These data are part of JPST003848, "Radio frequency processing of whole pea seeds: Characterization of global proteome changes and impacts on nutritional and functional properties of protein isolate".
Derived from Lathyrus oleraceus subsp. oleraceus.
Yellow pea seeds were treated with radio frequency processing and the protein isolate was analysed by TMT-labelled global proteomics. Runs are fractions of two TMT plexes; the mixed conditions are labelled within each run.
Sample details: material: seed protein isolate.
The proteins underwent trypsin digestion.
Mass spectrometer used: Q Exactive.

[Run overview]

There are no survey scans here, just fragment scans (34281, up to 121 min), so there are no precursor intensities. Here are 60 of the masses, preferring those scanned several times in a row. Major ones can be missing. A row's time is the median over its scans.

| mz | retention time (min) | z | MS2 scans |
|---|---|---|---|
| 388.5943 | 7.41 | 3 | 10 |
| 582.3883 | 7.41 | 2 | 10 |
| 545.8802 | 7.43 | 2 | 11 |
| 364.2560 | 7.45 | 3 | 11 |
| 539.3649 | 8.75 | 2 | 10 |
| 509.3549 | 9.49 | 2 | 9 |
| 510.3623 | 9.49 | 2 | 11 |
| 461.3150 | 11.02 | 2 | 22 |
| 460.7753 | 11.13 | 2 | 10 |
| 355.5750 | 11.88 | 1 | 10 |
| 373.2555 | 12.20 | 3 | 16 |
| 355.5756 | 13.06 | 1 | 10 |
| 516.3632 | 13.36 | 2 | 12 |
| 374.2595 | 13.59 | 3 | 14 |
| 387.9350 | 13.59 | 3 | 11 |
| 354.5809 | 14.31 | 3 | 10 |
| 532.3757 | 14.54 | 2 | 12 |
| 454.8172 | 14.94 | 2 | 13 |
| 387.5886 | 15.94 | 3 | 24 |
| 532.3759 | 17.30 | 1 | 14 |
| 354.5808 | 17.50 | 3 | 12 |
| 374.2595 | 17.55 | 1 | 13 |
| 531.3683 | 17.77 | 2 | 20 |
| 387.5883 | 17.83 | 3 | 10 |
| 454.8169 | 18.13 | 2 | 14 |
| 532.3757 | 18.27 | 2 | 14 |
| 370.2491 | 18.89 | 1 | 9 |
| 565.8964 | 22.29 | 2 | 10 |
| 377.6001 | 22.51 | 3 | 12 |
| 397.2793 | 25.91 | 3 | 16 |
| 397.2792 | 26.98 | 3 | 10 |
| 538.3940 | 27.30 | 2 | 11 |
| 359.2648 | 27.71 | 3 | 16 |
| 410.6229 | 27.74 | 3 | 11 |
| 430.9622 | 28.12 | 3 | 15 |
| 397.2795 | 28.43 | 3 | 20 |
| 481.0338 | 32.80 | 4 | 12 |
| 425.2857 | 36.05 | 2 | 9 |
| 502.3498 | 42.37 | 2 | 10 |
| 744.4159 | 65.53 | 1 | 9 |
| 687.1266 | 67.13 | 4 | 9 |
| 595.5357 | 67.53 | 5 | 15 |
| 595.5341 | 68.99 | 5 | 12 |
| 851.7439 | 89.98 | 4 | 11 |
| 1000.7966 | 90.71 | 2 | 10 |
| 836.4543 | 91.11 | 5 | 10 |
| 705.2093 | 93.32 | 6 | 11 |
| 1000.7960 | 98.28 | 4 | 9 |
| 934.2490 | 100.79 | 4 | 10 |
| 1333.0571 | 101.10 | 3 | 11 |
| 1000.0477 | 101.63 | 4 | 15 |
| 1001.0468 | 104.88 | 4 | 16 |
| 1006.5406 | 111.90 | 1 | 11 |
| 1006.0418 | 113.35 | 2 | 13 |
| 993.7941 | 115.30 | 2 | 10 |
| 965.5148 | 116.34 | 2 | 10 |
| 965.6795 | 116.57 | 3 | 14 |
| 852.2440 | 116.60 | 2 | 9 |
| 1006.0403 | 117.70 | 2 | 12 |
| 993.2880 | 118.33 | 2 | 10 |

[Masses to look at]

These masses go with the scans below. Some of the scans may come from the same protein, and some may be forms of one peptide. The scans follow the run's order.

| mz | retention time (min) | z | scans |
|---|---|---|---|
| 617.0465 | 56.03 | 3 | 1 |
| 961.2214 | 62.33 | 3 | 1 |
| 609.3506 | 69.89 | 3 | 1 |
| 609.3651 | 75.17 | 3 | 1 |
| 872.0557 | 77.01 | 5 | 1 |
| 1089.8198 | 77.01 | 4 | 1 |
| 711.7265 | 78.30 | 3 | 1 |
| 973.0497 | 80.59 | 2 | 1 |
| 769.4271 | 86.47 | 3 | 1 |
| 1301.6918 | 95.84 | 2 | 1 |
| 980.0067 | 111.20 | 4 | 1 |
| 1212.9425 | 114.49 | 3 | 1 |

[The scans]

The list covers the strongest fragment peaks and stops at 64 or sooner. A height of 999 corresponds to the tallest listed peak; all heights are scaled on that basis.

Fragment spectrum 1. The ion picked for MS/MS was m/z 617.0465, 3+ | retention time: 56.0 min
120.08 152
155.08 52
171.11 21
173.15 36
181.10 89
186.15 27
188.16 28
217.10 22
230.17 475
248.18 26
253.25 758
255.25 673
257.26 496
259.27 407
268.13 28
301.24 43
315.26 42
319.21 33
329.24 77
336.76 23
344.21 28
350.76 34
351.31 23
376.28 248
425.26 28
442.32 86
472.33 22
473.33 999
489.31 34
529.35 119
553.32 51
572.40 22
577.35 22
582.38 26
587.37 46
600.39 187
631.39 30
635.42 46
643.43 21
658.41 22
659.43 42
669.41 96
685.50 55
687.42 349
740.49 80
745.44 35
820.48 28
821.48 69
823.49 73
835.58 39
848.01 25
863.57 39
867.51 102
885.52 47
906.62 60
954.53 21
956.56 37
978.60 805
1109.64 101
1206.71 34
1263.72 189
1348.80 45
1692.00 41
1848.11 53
Assigned peaks: {"intact tag": 230.17, "a1": 315.26, "b2 2+": 350.76, "y1": 376.28, "y2": 473.33, "y4": 643.43, "y5": 740.49, "a3": 835.58, "b3": 863.57, "b4": 978.60, "b5": 1109.64, "b7": 1263.72}
Putative IDs:
1. [TMT6plex]-LK[TMT6plex]YDMPGIPK[TMT6plex] (0.99)
Source protein: SHSP domain-containing protein (KIW84_077034, A0A9D4VZS2)
Probable co-eluting peptide: [TMT6plex]-VLSASPTAFSANPK[TMT6plex], 3+, precursor 616.69. Ions: b2 442.32, b3 529.35, y3 587.37, b4 600.39, y4 658.41, b5 687.42, y5 745.44, b7 885.52, b8 956.56

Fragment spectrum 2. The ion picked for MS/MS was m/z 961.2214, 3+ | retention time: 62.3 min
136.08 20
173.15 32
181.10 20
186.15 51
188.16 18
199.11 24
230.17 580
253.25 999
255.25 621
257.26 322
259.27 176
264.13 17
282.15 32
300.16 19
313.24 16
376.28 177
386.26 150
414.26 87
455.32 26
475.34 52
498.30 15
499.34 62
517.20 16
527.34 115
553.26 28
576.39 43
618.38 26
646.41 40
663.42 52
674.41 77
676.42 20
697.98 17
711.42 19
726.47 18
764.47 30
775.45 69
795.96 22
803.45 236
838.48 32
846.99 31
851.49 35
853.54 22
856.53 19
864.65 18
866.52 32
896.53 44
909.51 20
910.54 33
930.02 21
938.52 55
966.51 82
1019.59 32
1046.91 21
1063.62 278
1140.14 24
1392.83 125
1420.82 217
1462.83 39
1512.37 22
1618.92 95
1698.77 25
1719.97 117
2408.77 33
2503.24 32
Assigned peaks: {"Y immonium": 136.08, "intact tag": 230.17, "int. PTT-H2O": 282.15, "int. PTT": 300.16, "y1": 376.28, "a2": 386.26, "b2": 414.26, "y2": 475.34, "a3": 499.34, "b3": 527.34, "int. LFEY": 553.26, "y3": 576.39, "int. YPK[TMT6plex]": 618.38, "a4": 646.41, "y4": 663.42, "b4": 674.41, "y5": 764.47, "a5": 775.45, "b5": 803.45, "b11-H2O 2+": 851.49, "int. PK[TMT6plex]PTTV": 853.54, "a6": 938.52, "b6": 966.51, "y8": 1063.62, "a8": 1392.83, "b8": 1420.82, "b10": 1618.92, "b11": 1719.97}
Putative IDs:
1. [TMT6plex]-PSLFEYPK[TMT6plex]PTTVPTTTSTVK[TMT6plex] (0.99)
Source protein: 26S proteasome non-ATPase regulatory subunit 1 homolog (KIW84_070205, A0A9D4ZTB4)

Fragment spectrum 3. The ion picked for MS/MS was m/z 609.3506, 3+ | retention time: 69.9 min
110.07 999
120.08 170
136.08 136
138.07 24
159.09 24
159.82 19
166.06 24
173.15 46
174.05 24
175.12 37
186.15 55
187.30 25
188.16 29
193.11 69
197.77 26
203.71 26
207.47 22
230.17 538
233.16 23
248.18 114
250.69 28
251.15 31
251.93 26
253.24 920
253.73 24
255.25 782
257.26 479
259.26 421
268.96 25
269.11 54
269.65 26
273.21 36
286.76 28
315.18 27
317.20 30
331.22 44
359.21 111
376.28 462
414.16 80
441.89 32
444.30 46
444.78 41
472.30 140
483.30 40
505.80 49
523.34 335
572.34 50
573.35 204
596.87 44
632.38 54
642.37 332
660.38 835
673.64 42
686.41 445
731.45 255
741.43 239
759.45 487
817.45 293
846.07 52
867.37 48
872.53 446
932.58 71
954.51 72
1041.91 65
Assigned peaks: {"H immonium": 110.07, "F immonium": 120.08, "Y immonium": 136.08, "intact tag": 230.17, "int. LH": 251.15, "int. HM": 269.11, "a1": 331.22, "b1": 359.21, "y1": 376.28, "a2": 444.30, "b2": 472.30, "y2": 523.34, "b3": 573.35, "a4": 632.38, "b4-H2O": 642.37, "b4": 660.38, "y3": 686.41, "a5": 731.45, "b5-H2O": 741.43, "b5": 759.45, "y4": 817.45, "b6": 872.53, "y5": 954.51}
Putative IDs:
1. [TMT6plex]-ELTSVLHMYFK[TMT6plex] (0.99)
Source protein: TBCC domain-containing protein 1 (KIW84_062712, A0A9D4W5S3)

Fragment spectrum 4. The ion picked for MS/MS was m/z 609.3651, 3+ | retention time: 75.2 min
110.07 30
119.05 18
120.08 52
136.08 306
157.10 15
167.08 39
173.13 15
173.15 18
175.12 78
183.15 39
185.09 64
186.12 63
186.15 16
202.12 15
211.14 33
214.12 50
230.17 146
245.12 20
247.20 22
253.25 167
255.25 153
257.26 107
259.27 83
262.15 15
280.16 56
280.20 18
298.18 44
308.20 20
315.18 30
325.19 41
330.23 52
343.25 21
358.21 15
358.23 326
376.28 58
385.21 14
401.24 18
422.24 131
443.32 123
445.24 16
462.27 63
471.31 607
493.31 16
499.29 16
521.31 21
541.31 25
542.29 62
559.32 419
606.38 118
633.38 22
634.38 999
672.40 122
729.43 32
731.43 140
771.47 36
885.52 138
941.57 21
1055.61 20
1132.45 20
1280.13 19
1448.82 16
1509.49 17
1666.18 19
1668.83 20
Assigned peaks: {"Y immonium": 136.08, "int. PS-CO": 157.10, "int. PS-H2O": 167.08, "y1": 175.12, "int. PI-CO": 183.15, "int. PS": 185.09, "int. NV-CO": 186.12, "int. PI": 211.14, "int. NV": 214.12, "intact tag": 230.17, "y2-NH3": 245.12, "y2": 262.15, "y5 2+": 280.16, "int. LPS": 298.18, "int. PPI": 308.20, "int. PIN": 325.19, "a1": 330.23, "y3-NH3": 358.21, "b1": 358.23, "int. PSLS": 385.21, "int. PPIN": 422.24, "a2": 443.32, "y4-NH3": 445.24, "y4": 462.27, "b2": 471.31, "int. PPINV": 521.31, "y5-H2O": 541.31, "y5-NH3": 542.29, "y5": 559.32, "a3": 606.38, "b3": 634.38, "y6": 672.40, "b4": 731.43, "y7": 771.47, "y8": 885.52, "b6": 941.57, "b7": 1055.61}
Putative IDs:
1. [TMT6plex]-QIYPPINVLPSLSR (0.99)
Source protein: Vacuolar proton pump subunit B (KIW84_066255, A0A9D4WFA1)

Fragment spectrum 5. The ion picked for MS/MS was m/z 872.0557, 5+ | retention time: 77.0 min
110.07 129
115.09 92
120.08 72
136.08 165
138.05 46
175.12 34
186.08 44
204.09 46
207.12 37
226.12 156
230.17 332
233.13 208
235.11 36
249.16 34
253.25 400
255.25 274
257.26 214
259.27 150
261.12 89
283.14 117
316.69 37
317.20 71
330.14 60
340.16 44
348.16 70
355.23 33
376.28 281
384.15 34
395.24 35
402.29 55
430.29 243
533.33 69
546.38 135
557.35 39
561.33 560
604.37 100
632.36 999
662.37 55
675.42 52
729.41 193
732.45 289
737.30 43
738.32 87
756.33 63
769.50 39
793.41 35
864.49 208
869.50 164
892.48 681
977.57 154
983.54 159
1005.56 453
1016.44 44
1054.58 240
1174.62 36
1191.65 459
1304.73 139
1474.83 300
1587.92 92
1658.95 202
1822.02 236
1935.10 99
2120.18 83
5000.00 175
Assigned peaks: {"H immonium": 110.07, "Y immonium": 136.08, "int. PQ": 226.12, "intact tag": 230.17, "int. PY-CO": 233.13, "int. PY": 261.12, "int. PQG": 283.14, "b1": 317.20, "int. SPY-H2O": 330.14, "int. PQGG": 340.16, "int. SPY": 348.16, "int. ALGL": 355.23, "y1": 376.28, "a2": 402.29, "b2": 430.29, "a3": 533.33, "y3": 546.38, "b3": 561.33, "a4": 604.37, "b4": 632.36, "y4": 675.42, "b5": 729.41, "y5": 732.45, "a6": 864.49, "y6": 869.50, "b6": 892.48, "a7": 977.57, "y7": 983.54, "b7": 1005.56, "y8": 1054.58, "y9-NH3": 1174.62, "y9": 1191.65, "y10": 1304.73, "y12": 1474.83, "y13": 1587.92, "y14": 1658.95, "y15": 1822.02, "y16": 1935.10, "y19": 2120.18}
Putative IDs:
1. [TMT6plex]-SLMAPYLPQGGTGGGGSPYSEGGALYALGLIHANHGEGIK[TMT6plex] (0.99)
Source protein: 26S proteasome non-ATPase regulatory subunit 1 homolog (KIW84_070205, A0A9D4ZTB4)

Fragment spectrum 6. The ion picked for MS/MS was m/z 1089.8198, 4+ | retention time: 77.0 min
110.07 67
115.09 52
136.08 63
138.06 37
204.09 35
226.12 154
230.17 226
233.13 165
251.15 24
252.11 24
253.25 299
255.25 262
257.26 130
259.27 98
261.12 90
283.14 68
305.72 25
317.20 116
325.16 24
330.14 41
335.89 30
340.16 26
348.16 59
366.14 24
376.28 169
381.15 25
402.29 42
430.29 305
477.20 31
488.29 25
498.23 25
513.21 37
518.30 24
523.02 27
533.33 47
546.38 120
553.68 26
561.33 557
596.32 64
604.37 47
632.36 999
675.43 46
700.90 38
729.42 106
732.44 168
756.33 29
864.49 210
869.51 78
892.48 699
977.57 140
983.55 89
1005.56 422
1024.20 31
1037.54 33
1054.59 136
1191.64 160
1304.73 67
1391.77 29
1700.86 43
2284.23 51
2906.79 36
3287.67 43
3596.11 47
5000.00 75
Same neutral mass as scan 5, in a different charge state and at about the same time. Recurring here: that scan's y3, y4, y5, y6, y7, y8, y9 and y10.
Assigned peaks: {"H immonium": 110.07, "Y immonium": 136.08, "int. PQ": 226.12, "intact tag": 230.17, "int. PY-CO": 233.13, "int. IH": 251.15, "int. NH": 252.11, "int. PY": 261.12, "int. PQG": 283.14, "b1": 317.20, "int. SPY-H2O": 330.14, "int. PQGG": 340.16, "int. SPY": 348.16, "y1": 376.28, "int. HGEG": 381.15, "a2": 402.29, "b2": 430.29, "int. PYSE": 477.20, "int. PQGGTG": 498.23, "a3": 533.33, "y3": 546.38, "b3": 561.33, "y9 2+": 596.32, "a4": 604.37, "b4": 632.36, "y4": 675.43, "y11-NH3 2+": 700.90, "b5": 729.42, "y5": 732.44, "a6": 864.49, "y6": 869.51, "b6": 892.48, "a7": 977.57, "y7": 983.55, "b7": 1005.56, "y8": 1054.59, "y9": 1191.64, "y10": 1304.73}
Putative IDs:
1. [TMT6plex]-SLMAPYLPQGGTGGGGSPYSEGGALYALGLIHANHGEGIK[TMT6plex] (0.90)
Source protein: 26S proteasome non-ATPase regulatory subunit 1 homolog (KIW84_070205, A0A9D4ZTB4)

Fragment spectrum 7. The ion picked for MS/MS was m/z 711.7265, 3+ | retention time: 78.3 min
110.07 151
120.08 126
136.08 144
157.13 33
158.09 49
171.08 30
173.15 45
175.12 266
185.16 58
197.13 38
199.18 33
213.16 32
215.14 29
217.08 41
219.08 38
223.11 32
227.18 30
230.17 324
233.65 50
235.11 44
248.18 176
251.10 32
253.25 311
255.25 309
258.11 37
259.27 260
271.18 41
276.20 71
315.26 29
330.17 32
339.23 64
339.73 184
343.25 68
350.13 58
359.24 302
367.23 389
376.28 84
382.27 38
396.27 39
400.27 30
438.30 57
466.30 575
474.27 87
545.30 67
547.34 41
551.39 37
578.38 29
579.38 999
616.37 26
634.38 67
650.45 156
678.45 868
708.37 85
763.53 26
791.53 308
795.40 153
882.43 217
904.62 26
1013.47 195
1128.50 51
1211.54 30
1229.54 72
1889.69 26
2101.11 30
Assigned peaks: {"H immonium": 110.07, "Y immonium": 136.08, "y1-NH3": 158.09, "y1": 175.12, "int. VL-CO": 185.16, "int. LT-H2O": 197.13, "int. IL-CO": 199.18, "int. VL": 213.16, "int. LT": 215.14, "int. TD": 217.08, "int. MS": 219.08, "int. SY-CO": 223.11, "int. IL": 227.18, "intact tag": 230.17, "b2 2+": 233.65, "int. YA": 235.11, "int. SY": 251.10, "int. ADA": 258.11, "y2-NH3": 271.18, "int. LTD": 330.17, "a1": 339.23, "b4 2+": 339.73, "int. YAD": 350.13, "y3": 359.24, "b1": 367.23, "b5 2+": 396.27, "a2": 438.30, "b2": 466.30, "y4": 474.27, "y5": 545.30, "a3": 551.39, "b3": 579.38, "a4": 650.45, "b4": 678.45, "y6": 708.37, "a5": 763.53, "b5": 791.53, "y7": 795.40, "y8": 882.43, "b6": 904.62, "y9": 1013.47, "y10": 1128.50, "y11-H2O": 1211.54, "y11": 1229.54}
Putative IDs:
1. [TMT6plex]-HVLVILTDMSSYADALR (0.99)
Source protein: Vacuolar proton pump subunit B (KIW84_066255, A0A9D4WFA1)

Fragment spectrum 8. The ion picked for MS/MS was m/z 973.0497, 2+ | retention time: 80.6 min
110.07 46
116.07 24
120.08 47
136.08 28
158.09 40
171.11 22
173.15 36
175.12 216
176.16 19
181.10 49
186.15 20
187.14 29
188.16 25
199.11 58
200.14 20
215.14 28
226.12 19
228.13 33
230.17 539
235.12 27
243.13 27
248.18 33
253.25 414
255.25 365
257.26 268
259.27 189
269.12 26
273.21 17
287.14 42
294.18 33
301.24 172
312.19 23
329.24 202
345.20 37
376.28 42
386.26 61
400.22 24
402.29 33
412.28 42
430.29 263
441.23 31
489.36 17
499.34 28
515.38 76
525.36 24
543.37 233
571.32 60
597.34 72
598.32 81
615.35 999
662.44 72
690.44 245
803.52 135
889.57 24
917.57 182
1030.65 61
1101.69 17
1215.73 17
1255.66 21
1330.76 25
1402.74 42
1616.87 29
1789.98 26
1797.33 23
Assigned peaks: {"F immonium": 120.08, "y1-NH3": 158.09, "int. PT-CO": 171.11, "y1": 175.12, "int. PT-H2O": 181.10, "int. TL-CO": 187.14, "int. PT": 199.11, "int. LN-CO": 200.14, "int. TL": 215.14, "int. LN": 228.13, "intact tag": 230.17, "int. IE": 243.13, "y2-NH3": 287.14, "int. PTI-H2O": 294.18, "a1": 301.24, "int. PTI": 312.19, "b1": 329.24, "y3-NH3": 400.22, "a2": 402.29, "b2-H2O": 412.28, "b2": 430.29, "int. PTIE": 441.23, "a3": 515.38, "b3-H2O": 525.36, "b3": 543.37, "y5-H2O": 597.34, "y5-NH3": 598.32, "y5": 615.35, "a4": 662.44, "b4": 690.44, "b5": 803.52, "a6": 889.57, "b6": 917.57, "b7": 1030.65, "b8": 1101.69, "b9": 1215.73, "y11": 1255.66, "b10": 1330.76, "y12": 1402.74, "y14": 1616.87}
Putative IDs:
1. [TMT6plex]-VTLFLNLANDPTIER (0.99)
Source protein: Vacuolar proton pump subunit B (KIW84_066255, A0A9D4WFA1)

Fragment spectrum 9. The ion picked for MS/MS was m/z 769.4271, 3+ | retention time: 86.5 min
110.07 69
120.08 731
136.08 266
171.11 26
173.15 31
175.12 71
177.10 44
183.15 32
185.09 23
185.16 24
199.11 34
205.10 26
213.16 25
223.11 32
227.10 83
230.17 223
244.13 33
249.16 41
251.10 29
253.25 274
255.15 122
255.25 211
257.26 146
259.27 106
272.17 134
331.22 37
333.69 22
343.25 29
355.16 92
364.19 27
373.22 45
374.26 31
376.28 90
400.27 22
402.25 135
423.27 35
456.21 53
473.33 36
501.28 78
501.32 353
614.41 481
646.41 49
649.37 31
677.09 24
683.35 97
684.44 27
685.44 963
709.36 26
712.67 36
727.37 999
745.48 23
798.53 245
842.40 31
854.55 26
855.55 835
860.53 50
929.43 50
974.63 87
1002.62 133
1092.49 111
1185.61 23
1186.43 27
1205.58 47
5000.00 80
Assigned peaks: {"F immonium": 120.08, "Y immonium": 136.08, "int. AV": 171.11, "y1": 175.12, "int. GF-CO": 177.10, "int. VL-CO": 185.16, "int. TP": 199.11, "int. GF": 205.10, "int. VL": 213.16, "int. YS-CO": 223.11, "int. PE": 227.10, "intact tag": 230.17, "int. YS": 251.10, "y2-NH3": 255.15, "y2": 272.17, "b1": 331.22, "int. PEQ": 355.16, "y6 2+": 364.19, "y3": 373.22, "a2": 374.26, "b2": 402.25, "int. PEQT": 456.21, "a3": 473.33, "y4": 501.28, "b3": 501.32, "b4": 614.41, "b5": 685.44, "y6-H2O": 709.36, "y6": 727.37, "b6": 798.53, "y7": 842.40, "b7": 855.55, "y8": 929.43, "a8": 974.63, "b8": 1002.62, "y9": 1092.49, "y10": 1205.58}
Putative IDs:
1. [TMT6plex]-TAVLALGFVLYSDPEQTPR (0.99)
Source protein: 26S proteasome non-ATPase regulatory subunit 1 homolog (KIW84_070205, A0A9D4ZTB4)

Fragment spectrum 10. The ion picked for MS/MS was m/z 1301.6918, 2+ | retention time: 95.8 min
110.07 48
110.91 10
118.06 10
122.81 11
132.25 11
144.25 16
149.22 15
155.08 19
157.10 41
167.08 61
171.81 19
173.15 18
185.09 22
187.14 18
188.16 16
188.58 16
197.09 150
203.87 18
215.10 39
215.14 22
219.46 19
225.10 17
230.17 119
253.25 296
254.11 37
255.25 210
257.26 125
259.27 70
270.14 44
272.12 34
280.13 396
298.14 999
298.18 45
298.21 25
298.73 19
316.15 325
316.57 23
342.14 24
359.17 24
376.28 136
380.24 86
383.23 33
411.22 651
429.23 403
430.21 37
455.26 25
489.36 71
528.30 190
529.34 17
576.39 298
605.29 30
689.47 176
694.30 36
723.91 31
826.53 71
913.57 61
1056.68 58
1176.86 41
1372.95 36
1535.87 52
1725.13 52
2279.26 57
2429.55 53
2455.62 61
Assigned peaks: {"H immonium": 110.07, "int. TL-CO": 187.14, "b2-H2O": 197.09, "b2": 215.10, "int. TL": 215.14, "int. SH": 225.10, "intact tag": 230.17, "b3-H2O": 298.14, "b3": 316.15, "int. MLN": 359.17, "y1": 376.28, "b4-H2O": 411.22, "b4": 429.23, "int. AMLN": 430.21, "y2": 489.36, "b5": 528.30, "y3": 576.39, "y4": 689.47, "y5": 826.53, "y6": 913.57}
Putative IDs:
1. [Acetyl]-ATTLVSSAGGMLAMLNESHLSLK[TMT6plex] (0.90)
Source protein: 26S proteasome non-ATPase regulatory subunit 1 homolog (KIW84_070205, A0A9D4ZTB4)

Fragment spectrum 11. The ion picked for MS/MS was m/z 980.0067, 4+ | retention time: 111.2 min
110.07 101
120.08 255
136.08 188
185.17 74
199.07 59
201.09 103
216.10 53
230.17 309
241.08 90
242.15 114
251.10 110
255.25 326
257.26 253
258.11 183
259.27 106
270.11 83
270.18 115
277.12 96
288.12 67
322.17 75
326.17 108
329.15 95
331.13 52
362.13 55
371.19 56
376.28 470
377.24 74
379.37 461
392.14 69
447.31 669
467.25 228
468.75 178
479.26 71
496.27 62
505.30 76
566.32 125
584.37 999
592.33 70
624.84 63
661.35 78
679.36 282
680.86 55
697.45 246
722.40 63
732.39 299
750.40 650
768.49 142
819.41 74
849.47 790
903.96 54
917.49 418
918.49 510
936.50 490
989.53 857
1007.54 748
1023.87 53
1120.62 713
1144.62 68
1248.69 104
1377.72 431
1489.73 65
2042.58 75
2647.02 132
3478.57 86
Assigned peaks: {"H immonium": 110.07, "F immonium": 120.08, "Y immonium": 136.08, "int. EA": 201.09, "int. QS": 216.10, "intact tag": 230.17, "int. LQ": 242.15, "int. SY": 251.10, "int. QE": 258.11, "int. AES-H2O": 270.11, "int. LVG": 270.18, "int. FE": 277.12, "int. AES": 288.12, "int. QEA": 329.15, "int. DTN": 331.13, "int. LQE": 371.19, "y1": 376.28, "b1": 377.24, "int. FED": 392.14, "y2": 447.31, "b2": 505.30, "y3": 584.37, "b3": 592.33, "b4-H2O": 661.35, "b4": 679.36, "y10 2+": 680.86, "y4": 697.45, "a5": 722.40, "b5-H2O": 732.39, "b5": 750.40, "y5": 768.49, "b6": 849.47, "y14 2+": 903.96, "y6": 917.49, "b7-H2O": 918.49, "b7": 936.50, "b8-H2O": 989.53, "b8": 1007.54, "b9": 1120.62, "y8": 1144.62, "b10": 1248.69, "b11": 1377.72, "y11": 1489.73}
Putative IDs:
1. [+229.1629]-FQSSAVSALQEAAESYLVGLFEDTNLC[+45.9877]AIHAK[+229.1629] (0.90)
Source protein: a variant or close relative of Histone H3.2 (P68427)

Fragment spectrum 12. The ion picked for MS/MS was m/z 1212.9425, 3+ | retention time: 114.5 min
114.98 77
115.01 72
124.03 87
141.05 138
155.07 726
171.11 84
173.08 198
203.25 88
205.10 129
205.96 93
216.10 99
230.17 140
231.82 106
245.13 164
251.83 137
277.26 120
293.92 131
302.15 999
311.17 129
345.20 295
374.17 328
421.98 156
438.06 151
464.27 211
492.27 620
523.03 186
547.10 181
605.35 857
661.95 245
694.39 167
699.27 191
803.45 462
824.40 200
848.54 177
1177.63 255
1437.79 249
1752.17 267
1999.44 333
Assigned peaks: {"y1": 205.10, "intact tag": 230.17, "y2": 302.15, "b1": 345.20, "int. PFE": 374.17, "a2": 464.27, "b2": 492.27, "b3": 605.35, "b5": 803.45}
Putative IDs:
1. [TMT6plex]-DFLPTPFELFPPSLGNALMQATENM[Oxidation]NLTPW (0.25)
2. [TMT6plex]-DFLPTPFELFPPSLGNALM[Oxidation]QATENMNLTPW (0.20)
3. [TMT6plex]-DFLPTP[Oxidation]FELFPPSLGNALMQATENMNLTPW (0.05)
4. something unlisted (0.50)
The fragments leave the site open.
Source protein: SHSP domain-containing protein (KIW84_077034, A0A9D4VZS2), if the peptide is right

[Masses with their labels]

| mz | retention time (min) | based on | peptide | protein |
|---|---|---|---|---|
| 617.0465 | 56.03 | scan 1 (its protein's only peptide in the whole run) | [TMT6plex]-LK[TMT6plex]YDMPGIPK[TMT6plex] | SHSP domain-containing protein (A0A9D4VZS2) (rests on one peptide) |
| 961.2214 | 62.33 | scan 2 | [TMT6plex]-PSLFEYPK[TMT6plex]PTTVPTTTSTVK[TMT6plex] | 26S proteasome non-ATPase regulatory subunit 1 homolog (A0A9D4ZTB4) |
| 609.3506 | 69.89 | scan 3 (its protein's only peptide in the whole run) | [TMT6plex]-ELTSVLHMYFK[TMT6plex] | TBCC domain-containing protein 1 (A0A9D4W5S3) (rests on one peptide) |
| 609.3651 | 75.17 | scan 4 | [TMT6plex]-QIYPPINVLPSLSR | Vacuolar proton pump subunit B (A0A9D4WFA1) |
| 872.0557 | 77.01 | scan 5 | [TMT6plex]-SLMAPYLPQGGTGGGGSPYSEGGALYALGLIHANHGEGIK[TMT6plex] | 26S proteasome non-ATPase regulatory subunit 1 homolog (A0A9D4ZTB4) |
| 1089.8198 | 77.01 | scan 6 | [TMT6plex]-SLMAPYLPQGGTGGGGSPYSEGGALYALGLIHANHGEGIK[TMT6plex] | 26S proteasome non-ATPase regulatory subunit 1 homolog (A0A9D4ZTB4) |
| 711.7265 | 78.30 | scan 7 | [TMT6plex]-HVLVILTDMSSYADALR | Vacuolar proton pump subunit B (A0A9D4WFA1) |
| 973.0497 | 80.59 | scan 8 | [TMT6plex]-VTLFLNLANDPTIER | Vacuolar proton pump subunit B (A0A9D4WFA1) |
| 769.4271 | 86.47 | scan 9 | [TMT6plex]-TAVLALGFVLYSDPEQTPR | 26S proteasome non-ATPase regulatory subunit 1 homolog (A0A9D4ZTB4) |
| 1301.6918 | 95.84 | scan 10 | [Acetyl]-ATTLVSSAGGMLAMLNESHLSLK[TMT6plex] | 26S proteasome non-ATPase regulatory subunit 1 homolog (A0A9D4ZTB4) |
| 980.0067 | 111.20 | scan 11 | [+229.1629]-FQSSAVSALQEAAESYLVGLFEDTNLC[+45.9877]AIHAK[+229.1629] | a variant or close relative of Histone H3.2 (P68427) |
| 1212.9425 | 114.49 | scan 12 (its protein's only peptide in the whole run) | [TMT6plex]-DFLPTPFELFPPSLGNALMQATENM[Oxidation]NLTPW (only a guess) | SHSP domain-containing protein (A0A9D4VZS2), if the peptide is right (rests on one peptide) |

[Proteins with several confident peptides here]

- Scans 2, 5, 6, 9 and 10: 4 peptides of 26S proteasome non-ATPase regulatory subunit 1 homolog (KIW84_070205, A0A9D4ZTB4). These scans cover residues 2-24, 435-474, 632-650 and 823-842 of its 1005 residues.
- Scans 4, 7 and 8: 3 peptides of Vacuolar proton pump subunit B (KIW84_066255, A0A9D4WFA1). These scans cover residues 268-282, 303-319 and 398-411 of its 521 residues.